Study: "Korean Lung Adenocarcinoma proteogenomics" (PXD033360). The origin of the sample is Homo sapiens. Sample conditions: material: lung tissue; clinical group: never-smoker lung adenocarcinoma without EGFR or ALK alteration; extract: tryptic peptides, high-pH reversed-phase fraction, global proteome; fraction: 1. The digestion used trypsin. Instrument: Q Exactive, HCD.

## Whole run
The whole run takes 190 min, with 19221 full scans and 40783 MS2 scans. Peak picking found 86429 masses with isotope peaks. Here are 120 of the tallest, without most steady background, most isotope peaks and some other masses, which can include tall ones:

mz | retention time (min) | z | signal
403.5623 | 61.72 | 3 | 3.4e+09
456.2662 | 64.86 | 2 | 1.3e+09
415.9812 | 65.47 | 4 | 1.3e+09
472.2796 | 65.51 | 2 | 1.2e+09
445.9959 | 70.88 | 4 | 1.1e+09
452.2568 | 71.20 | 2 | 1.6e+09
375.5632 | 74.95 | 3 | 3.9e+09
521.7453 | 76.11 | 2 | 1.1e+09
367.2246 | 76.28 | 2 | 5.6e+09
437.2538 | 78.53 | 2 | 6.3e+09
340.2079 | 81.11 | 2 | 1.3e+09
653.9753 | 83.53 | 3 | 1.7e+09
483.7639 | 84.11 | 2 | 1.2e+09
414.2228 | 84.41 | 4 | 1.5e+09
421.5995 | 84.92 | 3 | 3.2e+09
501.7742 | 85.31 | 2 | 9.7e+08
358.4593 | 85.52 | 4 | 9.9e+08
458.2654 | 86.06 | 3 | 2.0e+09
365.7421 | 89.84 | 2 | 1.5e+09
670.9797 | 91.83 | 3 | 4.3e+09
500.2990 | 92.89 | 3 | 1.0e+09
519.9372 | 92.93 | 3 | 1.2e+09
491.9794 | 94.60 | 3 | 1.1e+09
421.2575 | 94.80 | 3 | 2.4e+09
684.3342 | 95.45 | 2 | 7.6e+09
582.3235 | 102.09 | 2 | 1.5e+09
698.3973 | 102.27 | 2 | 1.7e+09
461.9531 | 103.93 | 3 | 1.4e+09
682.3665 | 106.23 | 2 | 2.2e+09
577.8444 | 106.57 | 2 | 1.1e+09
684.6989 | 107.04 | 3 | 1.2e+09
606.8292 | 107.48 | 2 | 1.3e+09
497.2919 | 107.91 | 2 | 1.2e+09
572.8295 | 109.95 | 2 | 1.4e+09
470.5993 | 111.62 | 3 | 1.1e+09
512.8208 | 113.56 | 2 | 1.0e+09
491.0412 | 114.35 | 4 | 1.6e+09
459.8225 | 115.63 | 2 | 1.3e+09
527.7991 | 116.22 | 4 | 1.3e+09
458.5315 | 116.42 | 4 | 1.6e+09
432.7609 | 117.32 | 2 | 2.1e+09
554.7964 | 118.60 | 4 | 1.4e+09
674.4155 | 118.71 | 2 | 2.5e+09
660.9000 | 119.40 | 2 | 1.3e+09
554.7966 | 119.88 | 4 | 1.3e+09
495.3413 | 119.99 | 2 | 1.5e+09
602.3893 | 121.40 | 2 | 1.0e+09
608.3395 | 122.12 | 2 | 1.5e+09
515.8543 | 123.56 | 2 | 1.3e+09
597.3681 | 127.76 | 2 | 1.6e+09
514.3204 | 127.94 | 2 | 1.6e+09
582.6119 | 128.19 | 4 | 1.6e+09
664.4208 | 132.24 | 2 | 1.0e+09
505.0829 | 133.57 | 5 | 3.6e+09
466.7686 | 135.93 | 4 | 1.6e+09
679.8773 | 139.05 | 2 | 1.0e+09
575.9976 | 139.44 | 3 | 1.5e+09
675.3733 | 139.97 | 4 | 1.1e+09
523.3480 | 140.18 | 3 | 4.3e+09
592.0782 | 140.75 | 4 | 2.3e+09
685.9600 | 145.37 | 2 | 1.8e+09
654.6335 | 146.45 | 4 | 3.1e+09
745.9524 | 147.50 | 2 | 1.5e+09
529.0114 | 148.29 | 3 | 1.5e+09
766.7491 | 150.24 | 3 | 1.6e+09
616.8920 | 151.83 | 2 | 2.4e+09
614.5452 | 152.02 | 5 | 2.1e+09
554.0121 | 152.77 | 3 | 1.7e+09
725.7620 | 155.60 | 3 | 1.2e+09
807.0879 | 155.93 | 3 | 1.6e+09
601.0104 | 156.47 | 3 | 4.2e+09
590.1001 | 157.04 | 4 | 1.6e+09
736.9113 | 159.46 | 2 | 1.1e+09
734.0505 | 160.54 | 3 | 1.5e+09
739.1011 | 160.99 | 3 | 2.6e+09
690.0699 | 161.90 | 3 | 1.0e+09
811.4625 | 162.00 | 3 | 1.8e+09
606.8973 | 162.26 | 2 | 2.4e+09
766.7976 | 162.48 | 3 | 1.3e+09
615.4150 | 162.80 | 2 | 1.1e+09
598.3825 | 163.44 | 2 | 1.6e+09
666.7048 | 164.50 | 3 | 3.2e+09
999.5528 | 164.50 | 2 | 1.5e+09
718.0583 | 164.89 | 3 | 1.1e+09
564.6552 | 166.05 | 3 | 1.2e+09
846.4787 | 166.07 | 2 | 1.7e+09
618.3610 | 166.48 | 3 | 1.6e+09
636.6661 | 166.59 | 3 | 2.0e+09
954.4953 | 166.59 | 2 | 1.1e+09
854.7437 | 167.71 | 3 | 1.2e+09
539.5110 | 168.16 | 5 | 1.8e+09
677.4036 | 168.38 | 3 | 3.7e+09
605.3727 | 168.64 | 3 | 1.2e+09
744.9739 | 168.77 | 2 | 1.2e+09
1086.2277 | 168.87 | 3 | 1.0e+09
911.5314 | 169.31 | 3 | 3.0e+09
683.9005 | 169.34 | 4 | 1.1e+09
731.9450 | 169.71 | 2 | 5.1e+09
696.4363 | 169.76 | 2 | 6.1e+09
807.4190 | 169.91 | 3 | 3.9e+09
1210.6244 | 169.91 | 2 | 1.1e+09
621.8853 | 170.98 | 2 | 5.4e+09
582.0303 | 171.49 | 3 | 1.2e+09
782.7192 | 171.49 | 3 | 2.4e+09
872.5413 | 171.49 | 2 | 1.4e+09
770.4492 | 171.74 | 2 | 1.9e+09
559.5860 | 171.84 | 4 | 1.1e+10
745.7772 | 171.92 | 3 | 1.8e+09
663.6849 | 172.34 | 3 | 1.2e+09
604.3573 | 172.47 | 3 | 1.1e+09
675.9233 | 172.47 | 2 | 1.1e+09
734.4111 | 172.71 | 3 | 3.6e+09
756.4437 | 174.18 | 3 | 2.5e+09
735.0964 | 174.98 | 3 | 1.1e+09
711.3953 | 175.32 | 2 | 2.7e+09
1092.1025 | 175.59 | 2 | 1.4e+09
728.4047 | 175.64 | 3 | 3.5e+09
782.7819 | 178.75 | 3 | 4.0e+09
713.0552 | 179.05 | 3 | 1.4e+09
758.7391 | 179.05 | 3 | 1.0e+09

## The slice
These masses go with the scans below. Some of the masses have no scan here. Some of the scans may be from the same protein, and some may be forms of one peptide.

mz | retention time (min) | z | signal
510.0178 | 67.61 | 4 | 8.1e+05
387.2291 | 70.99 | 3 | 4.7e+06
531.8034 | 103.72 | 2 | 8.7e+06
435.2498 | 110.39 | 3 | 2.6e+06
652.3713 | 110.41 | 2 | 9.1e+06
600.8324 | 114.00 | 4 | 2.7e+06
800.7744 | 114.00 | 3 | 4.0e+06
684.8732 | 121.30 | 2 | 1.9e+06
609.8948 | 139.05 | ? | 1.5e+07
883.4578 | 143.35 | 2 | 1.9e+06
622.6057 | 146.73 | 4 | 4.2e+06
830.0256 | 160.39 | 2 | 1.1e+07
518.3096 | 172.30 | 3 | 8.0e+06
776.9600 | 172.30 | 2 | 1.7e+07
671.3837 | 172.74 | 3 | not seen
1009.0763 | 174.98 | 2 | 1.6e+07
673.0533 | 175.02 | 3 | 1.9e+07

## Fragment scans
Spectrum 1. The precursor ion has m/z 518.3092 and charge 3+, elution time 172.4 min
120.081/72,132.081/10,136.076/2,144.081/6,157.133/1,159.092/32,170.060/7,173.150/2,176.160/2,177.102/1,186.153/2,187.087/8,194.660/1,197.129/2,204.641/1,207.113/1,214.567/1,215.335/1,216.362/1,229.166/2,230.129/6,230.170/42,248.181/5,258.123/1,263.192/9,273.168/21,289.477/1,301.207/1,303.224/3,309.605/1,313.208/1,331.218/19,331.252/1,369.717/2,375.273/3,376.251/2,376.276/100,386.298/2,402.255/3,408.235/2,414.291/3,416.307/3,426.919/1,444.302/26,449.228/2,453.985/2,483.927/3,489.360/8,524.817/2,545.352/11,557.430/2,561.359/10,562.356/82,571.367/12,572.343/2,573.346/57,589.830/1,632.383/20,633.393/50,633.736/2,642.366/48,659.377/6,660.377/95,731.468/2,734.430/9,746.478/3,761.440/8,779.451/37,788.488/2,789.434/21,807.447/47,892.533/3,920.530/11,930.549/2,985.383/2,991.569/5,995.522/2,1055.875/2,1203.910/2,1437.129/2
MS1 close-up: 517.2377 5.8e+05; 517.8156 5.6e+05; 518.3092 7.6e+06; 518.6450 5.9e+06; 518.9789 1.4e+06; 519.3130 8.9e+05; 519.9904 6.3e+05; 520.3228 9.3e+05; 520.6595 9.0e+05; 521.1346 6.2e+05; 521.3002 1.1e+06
What it could be: {"[+229.1629]-TLESFLAWK[+229.1629]": "confident"}
Peak labels:
m/z 120.081: imm. F
m/z 159.092: imm. W
m/z 230.129: int. AW-CO
m/z 230.170: intact tag
m/z 258.123: int. AW
m/z 273.168: y2-NH3^2+
m/z 303.224: a1
m/z 331.218: b1
m/z 376.276: y1
m/z 416.307: a2
m/z 444.302: b2
m/z 545.352: a3
m/z 562.356: y2
m/z 573.346: b3
m/z 632.383: a4
m/z 633.393: y3
m/z 642.366: b4-H2O
m/z 660.377: b4
m/z 746.478: y4
m/z 779.451: a5
m/z 789.434: b5-H2O
m/z 807.447: b5
m/z 892.533: a6
m/z 920.530: b6
m/z 991.569: b7

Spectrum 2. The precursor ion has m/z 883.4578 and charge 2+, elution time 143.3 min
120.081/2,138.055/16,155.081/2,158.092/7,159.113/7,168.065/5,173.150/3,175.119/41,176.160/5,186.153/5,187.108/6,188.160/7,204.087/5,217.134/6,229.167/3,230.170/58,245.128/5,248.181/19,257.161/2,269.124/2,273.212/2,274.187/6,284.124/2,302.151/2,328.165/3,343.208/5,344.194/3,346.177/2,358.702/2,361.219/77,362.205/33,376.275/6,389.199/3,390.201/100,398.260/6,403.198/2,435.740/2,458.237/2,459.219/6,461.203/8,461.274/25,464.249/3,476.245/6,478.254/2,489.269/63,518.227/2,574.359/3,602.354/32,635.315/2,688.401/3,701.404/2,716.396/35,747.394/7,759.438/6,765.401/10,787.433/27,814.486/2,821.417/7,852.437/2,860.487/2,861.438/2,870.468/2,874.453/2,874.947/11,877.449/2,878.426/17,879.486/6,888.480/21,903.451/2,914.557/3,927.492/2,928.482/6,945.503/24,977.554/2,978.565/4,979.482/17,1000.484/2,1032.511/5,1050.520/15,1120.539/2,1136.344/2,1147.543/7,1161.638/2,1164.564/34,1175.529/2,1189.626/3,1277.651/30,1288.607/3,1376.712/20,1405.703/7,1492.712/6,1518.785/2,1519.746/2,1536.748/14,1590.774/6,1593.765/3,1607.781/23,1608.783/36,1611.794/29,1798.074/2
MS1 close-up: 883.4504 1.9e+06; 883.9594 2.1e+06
What it could be: {"[+229.1629]-C[+57.0215]VINATGPFTDSVR": "confident"}
Peak labels:
m/z 120.081: imm. F
m/z 155.081: int. GP
m/z 158.092: y1-NH3
m/z 159.113: int. SV-CO
m/z 175.119: y1
m/z 187.108: int. SV
m/z 217.134: int. PF-CO
m/z 230.170: intact tag
m/z 245.128: int. PF
m/z 257.161: y2-NH3
m/z 274.187: y2
m/z 302.151: int. GPF
m/z 328.165: int. PFT-H2O
m/z 343.208: y3-H2O
m/z 344.194: y3-NH3
m/z 346.177: int. PFT
m/z 361.219: y3
m/z 362.205: a1
m/z 390.201: b1
m/z 403.198: int. TGPF
m/z 458.237: y4-H2O
m/z 459.219: y4-NH3
m/z 461.203: int. PFTD
m/z 461.274: a2
m/z 476.245: y4
m/z 489.269: b2
m/z 574.359: a3
m/z 602.354: b3
m/z 688.401: a4
m/z 716.396: b4
m/z 759.438: a5
m/z 787.433: b5
m/z 821.417: y7
m/z 860.487: a6
m/z 870.468: b6-H2O
m/z 874.453: p-H2O^2+
m/z 874.947: p-NH3^2+
m/z 888.480: b6
m/z 927.492: b7-H2O
m/z 928.482: b7-NH3
m/z 945.503: b7
m/z 979.482: y9
m/z 1032.511: y10-H2O
m/z 1050.520: y10
m/z 1147.543: y11-NH3
m/z 1164.564: y11
m/z 1189.626: b9
m/z 1277.651: y12
m/z 1376.712: y13
m/z 1405.703: b11

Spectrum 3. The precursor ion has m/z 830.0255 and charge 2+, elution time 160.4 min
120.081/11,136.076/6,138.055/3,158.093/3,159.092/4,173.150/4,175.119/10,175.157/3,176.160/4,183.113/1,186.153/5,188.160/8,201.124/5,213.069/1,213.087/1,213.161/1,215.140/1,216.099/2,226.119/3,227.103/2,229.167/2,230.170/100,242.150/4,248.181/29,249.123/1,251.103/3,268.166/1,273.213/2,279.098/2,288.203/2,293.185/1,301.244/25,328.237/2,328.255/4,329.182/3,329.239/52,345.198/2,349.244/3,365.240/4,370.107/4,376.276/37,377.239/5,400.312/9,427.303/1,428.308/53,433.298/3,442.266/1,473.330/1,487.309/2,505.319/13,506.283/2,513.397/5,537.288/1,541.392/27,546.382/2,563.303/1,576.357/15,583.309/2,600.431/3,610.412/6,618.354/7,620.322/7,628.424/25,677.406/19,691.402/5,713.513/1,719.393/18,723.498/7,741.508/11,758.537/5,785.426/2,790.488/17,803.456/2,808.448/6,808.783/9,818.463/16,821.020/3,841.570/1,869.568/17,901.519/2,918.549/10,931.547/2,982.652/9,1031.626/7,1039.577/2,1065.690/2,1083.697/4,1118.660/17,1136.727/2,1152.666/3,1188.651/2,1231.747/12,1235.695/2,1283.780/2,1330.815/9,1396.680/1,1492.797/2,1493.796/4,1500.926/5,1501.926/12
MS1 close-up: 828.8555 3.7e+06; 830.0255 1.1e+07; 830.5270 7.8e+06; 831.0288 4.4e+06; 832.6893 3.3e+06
What it could be: {"[+229.1629]-VVISLQLTAEK[+229.1629]": "confident"}
Peak labels:
m/z 183.113: int. IS-H2O
m/z 201.124: int. IS
m/z 213.161: int. VI
m/z 215.140: int. LT
m/z 230.170: intact tag
m/z 242.150: int. LQ
m/z 301.244: a1
m/z 329.182: int. SLQ
m/z 329.239: b1
m/z 376.276: y1
m/z 400.312: a2
m/z 428.308: b2
m/z 442.266: int. ISLQ
m/z 487.309: y2-H2O
m/z 505.319: y2
m/z 513.397: a3
m/z 541.392: b3
m/z 576.357: y3
m/z 600.431: a4
m/z 610.412: b4-H2O
m/z 628.424: b4
m/z 677.406: y4
m/z 713.513: a5
m/z 723.498: b5-H2O
m/z 741.508: b5
m/z 790.488: y5
m/z 821.020: p-H2O^2+
m/z 841.570: a6
m/z 869.568: b6
m/z 901.519: y6-NH3
m/z 918.549: y6
m/z 982.652: b7
m/z 1031.626: y7
m/z 1065.690: b8-H2O
m/z 1083.697: b8
m/z 1118.660: y8
m/z 1136.727: b9-H2O
m/z 1231.747: y9
m/z 1283.780: b10
m/z 1330.815: y10

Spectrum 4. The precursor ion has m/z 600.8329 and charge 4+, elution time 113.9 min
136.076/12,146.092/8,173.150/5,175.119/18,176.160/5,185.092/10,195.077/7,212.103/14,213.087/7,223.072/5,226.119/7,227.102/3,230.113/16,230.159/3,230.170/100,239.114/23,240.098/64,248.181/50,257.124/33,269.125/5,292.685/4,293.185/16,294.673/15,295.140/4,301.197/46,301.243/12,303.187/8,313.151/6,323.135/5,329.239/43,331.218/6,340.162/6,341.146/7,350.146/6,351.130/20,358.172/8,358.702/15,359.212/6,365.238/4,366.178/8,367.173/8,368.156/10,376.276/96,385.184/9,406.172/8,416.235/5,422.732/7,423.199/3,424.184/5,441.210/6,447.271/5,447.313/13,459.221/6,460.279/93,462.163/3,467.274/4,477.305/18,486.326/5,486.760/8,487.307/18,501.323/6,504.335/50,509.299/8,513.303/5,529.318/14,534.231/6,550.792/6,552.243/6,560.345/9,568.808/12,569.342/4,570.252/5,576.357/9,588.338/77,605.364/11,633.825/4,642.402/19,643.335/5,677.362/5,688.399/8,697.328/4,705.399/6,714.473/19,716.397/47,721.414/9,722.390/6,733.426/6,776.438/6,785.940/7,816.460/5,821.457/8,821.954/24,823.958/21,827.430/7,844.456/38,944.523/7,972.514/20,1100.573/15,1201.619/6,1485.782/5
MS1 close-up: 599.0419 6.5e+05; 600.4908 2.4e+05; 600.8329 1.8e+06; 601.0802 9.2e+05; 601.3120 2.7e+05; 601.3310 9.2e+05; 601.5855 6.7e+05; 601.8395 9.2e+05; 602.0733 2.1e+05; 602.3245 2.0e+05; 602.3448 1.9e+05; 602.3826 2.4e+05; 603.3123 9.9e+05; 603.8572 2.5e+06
What it could be: {"[+229.1629]-VMQQQQQTTQQQLPQK[+229.1629]": "confident"}
Peak labels:
m/z 230.170: intact tag
m/z 292.685: y3-NH3^2+
m/z 301.197: y3^2+
m/z 301.243: a1
m/z 329.239: b1
m/z 340.162: int. QQT-H2O
m/z 358.172: int. QQT
m/z 376.276: y1
m/z 385.184: int. QQQ
m/z 459.221: int. QQTT
m/z 460.279: b2
m/z 486.326: y2-H2O
m/z 487.307: y2-NH3
m/z 504.335: y2
m/z 560.345: a3
m/z 588.338: b3
m/z 688.399: a4
m/z 714.473: y4
m/z 716.397: b4
m/z 816.460: a5
m/z 827.430: b5-NH3
m/z 844.456: b5
m/z 944.523: a6
m/z 972.514: b6
m/z 1100.573: b7
m/z 1201.619: b8

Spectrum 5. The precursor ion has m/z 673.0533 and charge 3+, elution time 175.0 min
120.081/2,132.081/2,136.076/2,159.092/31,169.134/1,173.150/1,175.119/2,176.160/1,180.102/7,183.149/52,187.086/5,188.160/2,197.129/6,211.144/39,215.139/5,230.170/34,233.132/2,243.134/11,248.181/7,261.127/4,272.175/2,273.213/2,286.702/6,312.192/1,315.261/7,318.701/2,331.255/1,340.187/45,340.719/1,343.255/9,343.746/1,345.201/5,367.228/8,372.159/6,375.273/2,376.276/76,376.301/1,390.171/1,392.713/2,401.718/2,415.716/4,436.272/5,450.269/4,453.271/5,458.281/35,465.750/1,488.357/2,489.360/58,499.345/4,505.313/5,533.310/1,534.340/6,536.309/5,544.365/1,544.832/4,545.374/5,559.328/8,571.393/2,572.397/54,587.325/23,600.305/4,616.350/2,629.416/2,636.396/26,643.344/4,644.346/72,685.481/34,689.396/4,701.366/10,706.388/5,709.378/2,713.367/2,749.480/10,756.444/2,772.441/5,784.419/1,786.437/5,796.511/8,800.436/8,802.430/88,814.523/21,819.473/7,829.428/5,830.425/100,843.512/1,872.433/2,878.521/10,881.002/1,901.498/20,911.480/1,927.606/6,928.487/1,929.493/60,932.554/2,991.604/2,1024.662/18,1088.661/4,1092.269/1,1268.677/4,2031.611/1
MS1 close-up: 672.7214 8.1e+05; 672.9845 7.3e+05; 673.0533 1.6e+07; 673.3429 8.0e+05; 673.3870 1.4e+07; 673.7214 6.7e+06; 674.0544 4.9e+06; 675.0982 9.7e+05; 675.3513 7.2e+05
What it could be: {"[+229.1629]-LDEGWVPLEIM[+15.9949]IK[+229.1629]": "confident"}
Peak labels:
m/z 159.092: imm. W
m/z 169.134: int. VP-CO
m/z 183.149: int. PL-CO
m/z 197.129: int. VP
m/z 211.144: int. PL
m/z 215.139: int. LE-CO
m/z 230.170: intact tag
m/z 233.132: int. IM[+15.9949]-CO
m/z 243.134: int. LE
m/z 261.127: int. IM[+15.9949]
m/z 286.702: y3-CH4SO^2+
m/z 315.261: a1
m/z 318.701: y3^2+
m/z 340.187: int. PLE
m/z 343.255: b1
m/z 372.159: int. EIM[+15.9949]-H2O
m/z 376.276: y1
m/z 390.171: int. EIM[+15.9949]
m/z 453.271: int. PLEI
m/z 458.281: b2
m/z 489.360: y2
m/z 544.832: y7^2+
m/z 559.328: a3
m/z 572.397: y3-CH4SO
m/z 587.325: b3
m/z 600.305: int. PLEIM[+15.9949]
m/z 616.350: a4
m/z 636.396: y3
m/z 644.346: b4
m/z 685.481: y4-CH4SO
m/z 749.480: y4
m/z 802.430: a5
m/z 814.523: y5-CH4SO
m/z 830.425: b5
m/z 878.521: y5
m/z 901.498: a6
m/z 911.480: b6-H2O
m/z 927.606: y6-CH4SO
m/z 929.493: b6
m/z 991.604: y6
m/z 1024.662: y7-CH4SO
m/z 1088.661: y7
m/z 1268.677: b9

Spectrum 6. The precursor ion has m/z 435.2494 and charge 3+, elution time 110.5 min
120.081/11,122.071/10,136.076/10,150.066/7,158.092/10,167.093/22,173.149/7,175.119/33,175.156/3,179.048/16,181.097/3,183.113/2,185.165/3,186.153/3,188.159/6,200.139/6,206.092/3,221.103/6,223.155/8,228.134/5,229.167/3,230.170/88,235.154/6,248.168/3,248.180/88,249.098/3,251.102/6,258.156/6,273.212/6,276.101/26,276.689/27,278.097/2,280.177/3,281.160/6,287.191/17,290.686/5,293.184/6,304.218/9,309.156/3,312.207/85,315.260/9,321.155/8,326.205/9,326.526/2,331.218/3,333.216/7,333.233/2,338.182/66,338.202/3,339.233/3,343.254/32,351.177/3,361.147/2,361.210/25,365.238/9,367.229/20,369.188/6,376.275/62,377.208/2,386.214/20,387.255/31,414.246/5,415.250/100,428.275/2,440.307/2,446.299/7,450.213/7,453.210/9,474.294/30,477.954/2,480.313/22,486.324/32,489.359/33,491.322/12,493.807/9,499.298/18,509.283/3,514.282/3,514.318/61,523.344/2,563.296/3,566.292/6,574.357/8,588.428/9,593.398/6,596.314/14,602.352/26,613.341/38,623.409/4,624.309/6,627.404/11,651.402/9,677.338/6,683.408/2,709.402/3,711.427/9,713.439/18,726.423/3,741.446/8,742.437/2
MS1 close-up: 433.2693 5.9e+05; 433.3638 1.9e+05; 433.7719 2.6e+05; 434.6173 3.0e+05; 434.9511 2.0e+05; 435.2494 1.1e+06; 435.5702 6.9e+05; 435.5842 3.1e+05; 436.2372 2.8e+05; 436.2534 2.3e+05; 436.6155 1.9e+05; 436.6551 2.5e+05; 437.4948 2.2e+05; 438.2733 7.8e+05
What it could be: {"[+229.1629]-GQVLNIQM[+15.9949]R": "confident"}
Peak labels:
m/z 158.092: y1-NH3
m/z 175.119: y1
m/z 230.170: intact tag
m/z 258.156: y2-CH4SO
m/z 287.191: b1
m/z 386.214: y3-CH4SO
m/z 387.255: a2
m/z 415.250: b2
m/z 450.213: y3
m/z 486.324: a3
m/z 499.298: y4-CH4SO
m/z 509.283: y8^2+
m/z 514.318: b3
m/z 563.296: y4
m/z 613.341: y5-CH4SO
m/z 627.404: b4
m/z 677.338: y5
m/z 726.423: y6-CH4SO
m/z 741.446: b5

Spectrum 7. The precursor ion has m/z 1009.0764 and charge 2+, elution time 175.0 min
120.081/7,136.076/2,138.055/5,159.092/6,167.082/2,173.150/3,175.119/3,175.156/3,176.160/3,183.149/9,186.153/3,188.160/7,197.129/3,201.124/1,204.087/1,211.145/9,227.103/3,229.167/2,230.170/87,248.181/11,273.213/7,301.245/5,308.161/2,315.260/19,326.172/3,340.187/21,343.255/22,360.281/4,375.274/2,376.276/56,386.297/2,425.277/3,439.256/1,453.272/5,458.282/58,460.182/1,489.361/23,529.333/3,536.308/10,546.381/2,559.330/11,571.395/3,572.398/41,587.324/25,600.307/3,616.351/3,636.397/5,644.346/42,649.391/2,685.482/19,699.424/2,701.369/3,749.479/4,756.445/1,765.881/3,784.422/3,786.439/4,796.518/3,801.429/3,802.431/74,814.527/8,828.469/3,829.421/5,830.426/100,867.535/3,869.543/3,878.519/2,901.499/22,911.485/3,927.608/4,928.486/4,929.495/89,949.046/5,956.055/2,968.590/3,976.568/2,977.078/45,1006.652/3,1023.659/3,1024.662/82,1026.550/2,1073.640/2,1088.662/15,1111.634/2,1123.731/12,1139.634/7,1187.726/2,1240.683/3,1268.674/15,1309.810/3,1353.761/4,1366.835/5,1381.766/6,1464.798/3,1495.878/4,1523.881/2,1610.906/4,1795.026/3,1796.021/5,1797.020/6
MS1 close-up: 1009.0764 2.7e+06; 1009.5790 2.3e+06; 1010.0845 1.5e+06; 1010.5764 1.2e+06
The same neutral mass as scan 5, at another charge and at about the same time. Shared peaks include that scan's b6, b9, y1, y2, y3, y4, y5 and y7.
What it could be: {"[+229.1629]-LDEGWVPLEIM[+15.9949]IK[+229.1629]": "confident"}
Peak labels:
m/z 159.092: imm. W
m/z 183.149: int. PL-CO
m/z 197.129: int. VP
m/z 211.145: int. PL
m/z 230.170: intact tag
m/z 315.260: a1
m/z 340.187: int. PLE
m/z 343.255: b1
m/z 376.276: y1
m/z 439.256: int. VPLE
m/z 453.272: int. PLEI
m/z 458.282: b2
m/z 489.361: y2
m/z 559.330: a3
m/z 572.398: y3-CH4SO
m/z 587.324: b3
m/z 600.307: int. PLEIM[+15.9949]
m/z 616.351: a4
m/z 636.397: y3
m/z 644.346: b4
m/z 685.482: y4-CH4SO
m/z 749.479: y4
m/z 802.431: a5
m/z 814.527: y5-CH4SO
m/z 830.426: b5
m/z 878.519: y5
m/z 901.499: a6
m/z 911.485: b6-H2O
m/z 927.608: y6-CH4SO
m/z 929.495: b6
m/z 977.078: p-CH4SO^2+
m/z 1024.662: y7-CH4SO
m/z 1026.550: b7
m/z 1088.662: y7
m/z 1111.634: a8
m/z 1123.731: y8-CH4SO
m/z 1139.634: b8
m/z 1187.726: y8
m/z 1240.683: a9
m/z 1268.674: b9
m/z 1309.810: y9-CH4SO
m/z 1353.761: a10
m/z 1366.835: y10-CH4SO
m/z 1381.766: b10
m/z 1464.798: b11-CH4SO
m/z 1495.878: y11-CH4SO
m/z 1610.906: y12-CH4SO

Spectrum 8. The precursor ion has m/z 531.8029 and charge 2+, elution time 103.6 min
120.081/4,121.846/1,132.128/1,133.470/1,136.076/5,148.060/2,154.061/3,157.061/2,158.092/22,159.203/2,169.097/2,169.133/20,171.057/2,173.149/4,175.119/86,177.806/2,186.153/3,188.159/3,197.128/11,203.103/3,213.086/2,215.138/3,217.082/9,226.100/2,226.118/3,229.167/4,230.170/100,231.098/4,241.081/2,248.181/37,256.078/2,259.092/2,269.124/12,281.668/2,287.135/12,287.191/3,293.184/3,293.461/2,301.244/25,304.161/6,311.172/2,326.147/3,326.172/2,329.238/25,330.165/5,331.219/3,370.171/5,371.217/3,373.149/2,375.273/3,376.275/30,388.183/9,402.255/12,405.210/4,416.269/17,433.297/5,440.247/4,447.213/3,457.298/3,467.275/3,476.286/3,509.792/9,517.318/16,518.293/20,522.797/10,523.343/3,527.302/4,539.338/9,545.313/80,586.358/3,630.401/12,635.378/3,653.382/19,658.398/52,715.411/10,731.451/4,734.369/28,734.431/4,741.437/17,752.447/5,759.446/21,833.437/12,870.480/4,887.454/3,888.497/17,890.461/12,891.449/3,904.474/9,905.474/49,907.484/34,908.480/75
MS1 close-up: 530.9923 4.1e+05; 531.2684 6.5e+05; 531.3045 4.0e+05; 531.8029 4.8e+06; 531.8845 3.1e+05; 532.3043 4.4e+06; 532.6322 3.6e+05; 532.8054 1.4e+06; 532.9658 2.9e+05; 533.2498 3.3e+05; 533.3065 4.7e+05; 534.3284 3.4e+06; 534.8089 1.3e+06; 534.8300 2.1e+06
What it could be: {"[+229.1629]-VSELTER": "confident"}
Peak labels:
m/z 158.092: y1-NH3
m/z 175.119: y1
m/z 197.128: int. LT-H2O
m/z 203.103: int. TE-CO
m/z 213.086: int. TE-H2O
m/z 215.138: int. LT
m/z 217.082: int. SE
m/z 230.170: intact tag
m/z 231.098: int. TE
m/z 287.135: y2-NH3
m/z 301.244: a1
m/z 304.161: y2
m/z 329.238: b1
m/z 330.165: int. SEL
m/z 388.183: y3-NH3
m/z 405.210: y3
m/z 416.269: b2
m/z 517.318: a3
m/z 518.293: y4
m/z 522.797: p-H2O^2+
m/z 527.302: b3-H2O
m/z 545.313: b3
m/z 630.401: a4
m/z 658.398: b4
m/z 731.451: a5
m/z 734.369: y6
m/z 741.437: b5-H2O
m/z 759.446: b5
m/z 870.480: b6-H2O

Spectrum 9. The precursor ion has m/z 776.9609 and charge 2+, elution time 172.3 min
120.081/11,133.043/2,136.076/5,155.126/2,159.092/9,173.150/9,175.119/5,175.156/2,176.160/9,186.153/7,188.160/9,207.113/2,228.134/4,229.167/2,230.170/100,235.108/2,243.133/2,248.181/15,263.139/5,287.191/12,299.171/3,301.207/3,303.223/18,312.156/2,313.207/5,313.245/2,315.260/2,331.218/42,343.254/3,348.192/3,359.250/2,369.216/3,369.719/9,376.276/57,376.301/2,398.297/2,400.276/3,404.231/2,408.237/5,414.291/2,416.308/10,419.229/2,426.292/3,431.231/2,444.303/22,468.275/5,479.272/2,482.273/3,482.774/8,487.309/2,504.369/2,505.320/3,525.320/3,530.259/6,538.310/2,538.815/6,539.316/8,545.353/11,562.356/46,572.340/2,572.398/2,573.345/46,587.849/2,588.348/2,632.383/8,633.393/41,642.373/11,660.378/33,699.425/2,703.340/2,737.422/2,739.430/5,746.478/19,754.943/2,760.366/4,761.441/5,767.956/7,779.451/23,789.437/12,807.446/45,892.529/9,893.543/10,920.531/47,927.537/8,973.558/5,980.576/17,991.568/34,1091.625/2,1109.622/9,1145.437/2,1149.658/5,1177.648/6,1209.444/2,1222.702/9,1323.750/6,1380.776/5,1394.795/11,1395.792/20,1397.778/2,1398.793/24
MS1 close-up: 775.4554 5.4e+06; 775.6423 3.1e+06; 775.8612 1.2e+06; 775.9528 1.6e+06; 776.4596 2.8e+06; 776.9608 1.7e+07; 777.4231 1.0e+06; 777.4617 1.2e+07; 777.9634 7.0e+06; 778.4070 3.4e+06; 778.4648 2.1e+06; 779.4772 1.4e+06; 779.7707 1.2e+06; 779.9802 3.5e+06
Same neutral mass as scan 1, at another charge and at about the same time. The peaks in common include scan 1's b4, b5, b6, b7, y1, y2, y3 and y4.
What it could be: {"[+229.1629]-TLESFLAWK[+229.1629]": "confident"}
Peak labels:
m/z 120.081: imm. F
m/z 159.092: imm. W
m/z 207.113: int. SF-CO
m/z 230.170: intact tag
m/z 235.108: int. SF
m/z 243.133: int. LE
m/z 303.223: a1
m/z 331.218: b1
m/z 348.192: int. SFL
m/z 359.250: y1-NH3
m/z 376.276: y1
m/z 416.308: a2
m/z 419.229: int. SFLA
m/z 426.292: b2-H2O
m/z 444.303: b2
m/z 545.353: a3
m/z 562.356: y2
m/z 573.345: b3
m/z 632.383: a4
m/z 633.393: y3
m/z 642.373: b4-H2O
m/z 660.378: b4
m/z 746.478: y4
m/z 767.956: p-H2O^2+
m/z 779.451: a5
m/z 789.437: b5-H2O
m/z 807.446: b5
m/z 893.543: y5
m/z 920.531: b6
m/z 973.558: b7-H2O
m/z 980.576: y6
m/z 991.568: b7
m/z 1109.622: y7
m/z 1149.658: a8
m/z 1177.648: b8
m/z 1222.702: y8

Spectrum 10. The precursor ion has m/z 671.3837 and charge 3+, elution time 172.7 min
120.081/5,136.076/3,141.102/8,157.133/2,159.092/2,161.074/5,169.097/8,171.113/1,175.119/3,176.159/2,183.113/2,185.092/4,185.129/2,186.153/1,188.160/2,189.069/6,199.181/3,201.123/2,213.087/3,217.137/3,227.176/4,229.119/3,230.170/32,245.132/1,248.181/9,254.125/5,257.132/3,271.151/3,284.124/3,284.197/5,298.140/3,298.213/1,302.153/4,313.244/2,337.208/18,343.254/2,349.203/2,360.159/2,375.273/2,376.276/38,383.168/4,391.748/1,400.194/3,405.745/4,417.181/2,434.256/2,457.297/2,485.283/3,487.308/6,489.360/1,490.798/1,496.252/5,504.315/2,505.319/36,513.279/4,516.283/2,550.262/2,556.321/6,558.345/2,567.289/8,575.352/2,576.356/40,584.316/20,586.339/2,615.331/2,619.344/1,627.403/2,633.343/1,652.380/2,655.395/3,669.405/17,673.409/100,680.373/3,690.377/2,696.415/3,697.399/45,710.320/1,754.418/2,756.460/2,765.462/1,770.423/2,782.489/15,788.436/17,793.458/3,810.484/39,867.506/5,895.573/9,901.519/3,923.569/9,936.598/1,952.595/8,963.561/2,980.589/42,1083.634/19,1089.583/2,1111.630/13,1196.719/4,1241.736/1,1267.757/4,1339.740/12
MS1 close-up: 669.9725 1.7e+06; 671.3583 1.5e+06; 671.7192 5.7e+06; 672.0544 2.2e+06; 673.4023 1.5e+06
What it could be: {"NRELAILLGMLDPAEK[+229.1629]": "confident"}
Peak labels:
m/z 141.102: int. PA-CO
m/z 157.133: int. LA-CO
m/z 161.074: int. GM-CO
m/z 169.097: int. PA
m/z 171.113: int. LG
m/z 185.092: int. DP-CO
m/z 185.129: int. LA
m/z 189.069: int. GM
m/z 199.181: int. IL-CO
m/z 201.123: int. LD-CO
m/z 213.087: int. DP
m/z 217.137: int. ML-CO
m/z 227.176: int. IL
m/z 229.119: int. LD
m/z 230.170: intact tag
m/z 245.132: int. ML
m/z 254.125: b2-NH3
m/z 271.151: b2
m/z 284.124: int. DPA
m/z 284.197: int. LLG
m/z 298.140: int. PAE
m/z 298.213: int. LAI
m/z 302.153: int. LGM
m/z 337.208: y4^2+
m/z 349.203: b6^2+
m/z 360.159: int. MLD
m/z 376.276: y1
m/z 383.168: b3-NH3
m/z 400.194: b3
m/z 405.745: b7^2+
m/z 417.181: int. GMLD
m/z 485.283: a4
m/z 487.308: y2-H2O
m/z 490.798: b9^2+
m/z 496.252: b4-NH3
m/z 505.319: y2
m/z 513.279: b4
m/z 556.321: b10^2+
m/z 558.345: y3-H2O
m/z 567.289: b5-NH3
m/z 576.356: y3
m/z 584.316: b5
m/z 655.395: y4-H2O
m/z 669.405: a6
m/z 673.409: y4
m/z 680.373: b6-NH3
m/z 697.399: b6
m/z 754.418: b14^2+
m/z 770.423: y5-H2O
m/z 782.489: a7
m/z 788.436: y5
m/z 793.458: b7-NH3
m/z 810.484: b7
m/z 895.573: a8
m/z 901.519: y6
m/z 923.569: b8
m/z 952.595: a9
m/z 963.561: b9-NH3
m/z 980.589: b9
m/z 1083.634: a10
m/z 1089.583: y8
m/z 1111.630: b10
m/z 1339.740: b12

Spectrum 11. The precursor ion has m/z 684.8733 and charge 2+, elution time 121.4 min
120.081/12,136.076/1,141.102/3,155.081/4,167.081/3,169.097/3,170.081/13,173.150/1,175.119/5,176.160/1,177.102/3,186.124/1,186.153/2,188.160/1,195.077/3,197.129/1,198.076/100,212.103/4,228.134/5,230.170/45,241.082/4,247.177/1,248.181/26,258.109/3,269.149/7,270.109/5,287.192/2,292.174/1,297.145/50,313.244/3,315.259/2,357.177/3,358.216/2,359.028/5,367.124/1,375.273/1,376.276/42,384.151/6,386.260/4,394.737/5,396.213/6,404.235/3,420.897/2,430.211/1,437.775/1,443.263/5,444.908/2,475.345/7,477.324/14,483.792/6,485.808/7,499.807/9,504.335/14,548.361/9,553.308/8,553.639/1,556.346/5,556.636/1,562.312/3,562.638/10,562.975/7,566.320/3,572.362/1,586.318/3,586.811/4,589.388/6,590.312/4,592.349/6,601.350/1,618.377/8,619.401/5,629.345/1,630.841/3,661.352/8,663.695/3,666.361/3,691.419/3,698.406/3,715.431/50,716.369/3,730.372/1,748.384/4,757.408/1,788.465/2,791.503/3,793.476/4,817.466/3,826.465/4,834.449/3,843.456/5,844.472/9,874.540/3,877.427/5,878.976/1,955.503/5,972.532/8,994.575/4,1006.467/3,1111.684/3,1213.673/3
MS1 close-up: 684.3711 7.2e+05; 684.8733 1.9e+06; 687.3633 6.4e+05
What it could be: unknown

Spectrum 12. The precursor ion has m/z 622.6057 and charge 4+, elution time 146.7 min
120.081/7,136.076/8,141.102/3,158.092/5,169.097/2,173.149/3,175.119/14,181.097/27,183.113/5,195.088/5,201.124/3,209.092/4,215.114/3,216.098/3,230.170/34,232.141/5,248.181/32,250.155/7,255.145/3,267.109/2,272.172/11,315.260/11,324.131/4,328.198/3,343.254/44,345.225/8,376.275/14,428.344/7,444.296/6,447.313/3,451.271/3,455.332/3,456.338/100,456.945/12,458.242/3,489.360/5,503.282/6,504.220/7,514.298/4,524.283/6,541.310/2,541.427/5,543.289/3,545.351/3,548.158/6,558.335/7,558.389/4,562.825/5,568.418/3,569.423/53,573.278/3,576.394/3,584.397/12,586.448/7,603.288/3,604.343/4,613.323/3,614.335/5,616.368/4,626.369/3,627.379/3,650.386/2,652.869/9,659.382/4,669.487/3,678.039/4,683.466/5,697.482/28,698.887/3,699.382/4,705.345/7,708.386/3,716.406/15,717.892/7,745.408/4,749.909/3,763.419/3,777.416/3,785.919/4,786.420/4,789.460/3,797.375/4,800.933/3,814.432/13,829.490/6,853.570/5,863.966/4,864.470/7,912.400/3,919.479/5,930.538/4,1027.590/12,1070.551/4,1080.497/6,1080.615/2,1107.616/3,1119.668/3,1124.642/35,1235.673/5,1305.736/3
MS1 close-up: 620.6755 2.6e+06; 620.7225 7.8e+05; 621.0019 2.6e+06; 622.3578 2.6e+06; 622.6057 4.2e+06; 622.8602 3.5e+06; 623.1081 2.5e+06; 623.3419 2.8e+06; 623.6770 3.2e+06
What it could be: {"[+229.1629]-LLIQVGHEPM[+15.9949]PPTLGTNVLGR": "confident"}
Peak labels:
m/z 158.092: y1-NH3
m/z 175.119: y1
m/z 195.088: int. GH
m/z 215.114: y2-NH3
m/z 216.098: int. TN
m/z 230.170: intact tag
m/z 232.141: y2
m/z 267.109: int. HE
m/z 315.260: a1
m/z 324.131: int. GHE
m/z 328.198: y3-NH3
m/z 343.254: b1
m/z 345.225: y3
m/z 428.344: a2
m/z 444.296: y4
m/z 456.338: b2
m/z 514.298: y10^2+
m/z 541.310: y5-NH3
m/z 541.427: a3
m/z 558.335: y5
m/z 562.825: y11^2+
m/z 569.423: b3
m/z 659.382: y6
m/z 669.487: a4
m/z 697.482: b4
m/z 699.382: y7-NH3
m/z 716.406: y7
m/z 829.490: y8
m/z 853.570: b6
m/z 930.538: y9
m/z 1027.590: y10
m/z 1107.616: y11-NH3
m/z 1119.668: b8
m/z 1124.642: y11

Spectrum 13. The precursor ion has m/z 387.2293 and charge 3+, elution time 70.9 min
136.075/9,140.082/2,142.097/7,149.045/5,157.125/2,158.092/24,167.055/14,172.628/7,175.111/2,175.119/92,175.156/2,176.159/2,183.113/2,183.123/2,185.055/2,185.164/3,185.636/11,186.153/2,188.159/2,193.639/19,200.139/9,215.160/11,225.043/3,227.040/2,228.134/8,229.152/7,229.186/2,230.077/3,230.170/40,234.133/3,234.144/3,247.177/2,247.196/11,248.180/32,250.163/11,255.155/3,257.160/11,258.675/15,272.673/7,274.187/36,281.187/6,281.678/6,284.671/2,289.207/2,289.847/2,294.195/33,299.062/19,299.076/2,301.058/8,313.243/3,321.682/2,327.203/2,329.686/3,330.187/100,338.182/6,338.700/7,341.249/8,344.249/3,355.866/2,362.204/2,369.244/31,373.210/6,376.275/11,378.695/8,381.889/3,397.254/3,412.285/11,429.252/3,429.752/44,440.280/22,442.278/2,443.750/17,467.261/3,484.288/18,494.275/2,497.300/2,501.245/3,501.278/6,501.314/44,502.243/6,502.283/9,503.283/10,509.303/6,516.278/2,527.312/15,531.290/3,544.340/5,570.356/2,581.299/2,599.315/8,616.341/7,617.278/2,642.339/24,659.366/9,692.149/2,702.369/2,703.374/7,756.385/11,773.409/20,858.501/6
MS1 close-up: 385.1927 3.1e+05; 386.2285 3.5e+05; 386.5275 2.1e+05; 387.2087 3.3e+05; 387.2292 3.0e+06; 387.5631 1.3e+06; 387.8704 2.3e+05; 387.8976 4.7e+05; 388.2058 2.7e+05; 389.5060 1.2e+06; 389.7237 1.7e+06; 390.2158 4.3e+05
What it could be: {"[+229.1629]-RASDNLVR": "confident"}
Peak labels:
m/z 158.092: y1-NH3
m/z 175.119: y1
m/z 193.639: b1^2+
m/z 200.139: int. NL-CO
m/z 228.134: int. NL
m/z 230.077: int. DN
m/z 230.170: intact tag
m/z 257.160: y2-NH3
m/z 272.673: b3^2+
m/z 274.187: y2
m/z 327.203: int. NLV
m/z 330.187: b4^2+
m/z 378.695: b5-NH3^2+
m/z 440.280: b2-NH3
m/z 443.750: b6^2+
m/z 484.288: y4-NH3
m/z 501.314: y4
m/z 527.312: b3-NH3
m/z 544.340: b3
m/z 599.315: y5-NH3
m/z 616.341: y5
m/z 642.339: b4-NH3
m/z 659.366: b4
m/z 703.374: y6
m/z 756.385: b5-NH3
m/z 773.409: b5

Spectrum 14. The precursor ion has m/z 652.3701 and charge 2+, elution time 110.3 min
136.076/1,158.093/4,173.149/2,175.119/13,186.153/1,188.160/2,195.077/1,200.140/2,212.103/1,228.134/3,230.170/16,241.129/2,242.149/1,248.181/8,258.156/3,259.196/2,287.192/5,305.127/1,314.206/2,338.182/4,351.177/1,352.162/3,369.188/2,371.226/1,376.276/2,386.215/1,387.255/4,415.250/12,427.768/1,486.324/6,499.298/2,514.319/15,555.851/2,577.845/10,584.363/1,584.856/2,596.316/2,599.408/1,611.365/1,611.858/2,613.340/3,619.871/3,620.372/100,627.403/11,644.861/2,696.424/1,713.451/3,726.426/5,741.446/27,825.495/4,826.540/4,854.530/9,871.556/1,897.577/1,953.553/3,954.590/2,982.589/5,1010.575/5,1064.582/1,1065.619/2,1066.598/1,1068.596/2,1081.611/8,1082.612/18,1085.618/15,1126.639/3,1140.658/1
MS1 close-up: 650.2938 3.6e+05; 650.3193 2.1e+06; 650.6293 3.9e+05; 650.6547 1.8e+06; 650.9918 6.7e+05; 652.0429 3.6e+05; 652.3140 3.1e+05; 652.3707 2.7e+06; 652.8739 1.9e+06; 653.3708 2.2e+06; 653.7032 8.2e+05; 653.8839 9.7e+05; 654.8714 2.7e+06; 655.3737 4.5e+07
The same neutral mass as scan 6, at another charge and at about the same time. Shared peaks include that scan's b1, b2, b3, b4, b5 and y1.
What it could be: {"[+229.1629]-GQVLNIQM[+15.9949]R": "confident"}
Peak labels:
m/z 158.093: y1-NH3
m/z 175.119: y1
m/z 230.170: intact tag
m/z 258.156: y2-CH4SO
m/z 259.196: a1
m/z 287.192: b1
m/z 305.127: y2-NH3
m/z 386.215: y3-CH4SO
m/z 387.255: a2
m/z 415.250: b2
m/z 486.324: a3
m/z 499.298: y4-CH4SO
m/z 514.319: b3
m/z 599.408: a4
m/z 613.340: y5-CH4SO
m/z 620.372: p-CH4SO^2+
m/z 627.403: b4
m/z 713.451: a5
m/z 726.426: y6-CH4SO
m/z 741.446: b5
m/z 825.495: y7-CH4SO
m/z 826.540: a6
m/z 854.530: b6
m/z 953.553: y8-CH4SO
m/z 954.590: a7
m/z 982.589: b7
m/z 1065.619: b8-CH4SO

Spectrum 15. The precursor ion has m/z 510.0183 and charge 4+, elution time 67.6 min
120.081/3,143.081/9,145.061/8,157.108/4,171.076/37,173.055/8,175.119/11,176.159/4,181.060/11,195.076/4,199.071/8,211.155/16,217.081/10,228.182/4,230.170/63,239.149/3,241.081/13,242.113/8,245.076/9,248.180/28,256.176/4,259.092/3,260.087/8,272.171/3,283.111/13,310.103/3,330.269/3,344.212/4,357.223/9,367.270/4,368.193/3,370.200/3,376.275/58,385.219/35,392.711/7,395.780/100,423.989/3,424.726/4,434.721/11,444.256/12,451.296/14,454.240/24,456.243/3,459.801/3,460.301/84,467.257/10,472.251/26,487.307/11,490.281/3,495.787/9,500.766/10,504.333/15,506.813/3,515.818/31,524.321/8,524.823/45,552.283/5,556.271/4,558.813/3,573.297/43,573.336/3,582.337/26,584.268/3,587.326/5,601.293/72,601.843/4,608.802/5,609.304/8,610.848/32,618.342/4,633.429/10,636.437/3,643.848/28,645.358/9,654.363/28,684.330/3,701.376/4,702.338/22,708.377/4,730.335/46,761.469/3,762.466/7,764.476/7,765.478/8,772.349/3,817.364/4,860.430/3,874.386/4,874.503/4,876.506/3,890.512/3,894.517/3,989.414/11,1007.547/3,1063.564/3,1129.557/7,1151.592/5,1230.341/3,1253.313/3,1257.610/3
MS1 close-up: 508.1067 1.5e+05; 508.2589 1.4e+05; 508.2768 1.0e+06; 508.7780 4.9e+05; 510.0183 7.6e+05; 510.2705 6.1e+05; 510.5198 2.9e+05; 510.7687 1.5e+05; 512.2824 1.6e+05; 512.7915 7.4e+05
What it could be: {"RVESEESGDEEGK[+229.1629]K[+229.1629]": "confident"}
Peak labels:
m/z 120.081: b2-NH3^2+
m/z 145.061: int. SG
m/z 173.055: int. GD
m/z 199.071: int. ES-H2O
m/z 217.081: int. ES
m/z 228.182: a2
m/z 230.170: intact tag
m/z 239.149: b2-NH3
m/z 241.081: int. EE-H2O
m/z 245.076: int. DE
m/z 256.176: b2
m/z 259.092: int. EE
m/z 260.087: int. SGD
m/z 357.223: a3
m/z 367.270: y2^2+
m/z 368.193: b3-NH3
m/z 376.275: y1
m/z 385.219: b3
m/z 395.780: y3^2+
m/z 444.256: a4
m/z 451.296: y4-H2O^2+
m/z 454.240: b4-H2O
m/z 460.301: y4^2+
m/z 472.251: b4
m/z 515.818: y5-H2O^2+
m/z 524.823: y5^2+
m/z 573.297: a5
m/z 573.336: y6-H2O^2+
m/z 582.337: y6^2+
m/z 584.268: b5-NH3
m/z 601.293: b5
m/z 601.843: y7-H2O^2+
m/z 610.848: y7^2+
m/z 645.358: y8-H2O^2+
m/z 654.363: y8^2+
m/z 702.338: a6
m/z 730.335: b6
m/z 817.364: b7
m/z 874.386: b8
m/z 989.414: b9

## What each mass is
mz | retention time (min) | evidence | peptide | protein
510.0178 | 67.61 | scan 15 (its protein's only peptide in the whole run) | RVESEESGDEEGK[+229.1629]K[+229.1629] | PPP1R7 (rests on one peptide)
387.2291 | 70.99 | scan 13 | [+229.1629]-RASDNLVR | TLN2
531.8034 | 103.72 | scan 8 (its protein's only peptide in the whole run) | [+229.1629]-VSELTER | EMID1 (rests on one peptide)
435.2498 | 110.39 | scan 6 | [+229.1629]-GQVLNIQM[+15.9949]R | SSB
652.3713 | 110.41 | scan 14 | [+229.1629]-GQVLNIQM[+15.9949]R | SSB
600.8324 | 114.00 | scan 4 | [+229.1629]-VMQQQQQTTQQQLPQK[+229.1629] | SF3A1
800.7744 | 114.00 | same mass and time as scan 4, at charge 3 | [+229.1629]-VMQQQQQTTQQQLPQK[+229.1629] | SF3A1
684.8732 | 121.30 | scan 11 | unassigned | -
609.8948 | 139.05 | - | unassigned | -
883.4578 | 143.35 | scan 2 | [+229.1629]-C[+57.0215]VINATGPFTDSVR | GPD2
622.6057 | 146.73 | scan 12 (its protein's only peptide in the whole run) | [+229.1629]-LLIQVGHEPM[+15.9949]PPTLGTNVLGR | MTCH1 (rests on one peptide)
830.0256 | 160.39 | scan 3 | [+229.1629]-VVISLQLTAEK[+229.1629] | PRDX6
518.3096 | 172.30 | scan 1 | [+229.1629]-TLESFLAWK[+229.1629] | ZC3H15
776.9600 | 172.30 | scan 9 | [+229.1629]-TLESFLAWK[+229.1629] | ZC3H15
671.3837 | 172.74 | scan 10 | NRELAILLGMLDPAEK[+229.1629] | PRDX6
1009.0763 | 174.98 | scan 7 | [+229.1629]-LDEGWVPLEIM[+15.9949]IK[+229.1629] | SSB
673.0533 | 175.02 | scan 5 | [+229.1629]-LDEGWVPLEIM[+15.9949]IK[+229.1629] | SSB

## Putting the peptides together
- Scans 3 and 10: 2 peptides of Peroxiredoxin-6 (PRDX6, P30041). These scans cover residues 107-122 and 163-173 of its 224 residues.
- Scans 5, 6, 7 and 14: 2 peptides of Lupus La protein (SSB, P05455). These scans cover residues 42-54 and 135-143 of its 408 residues.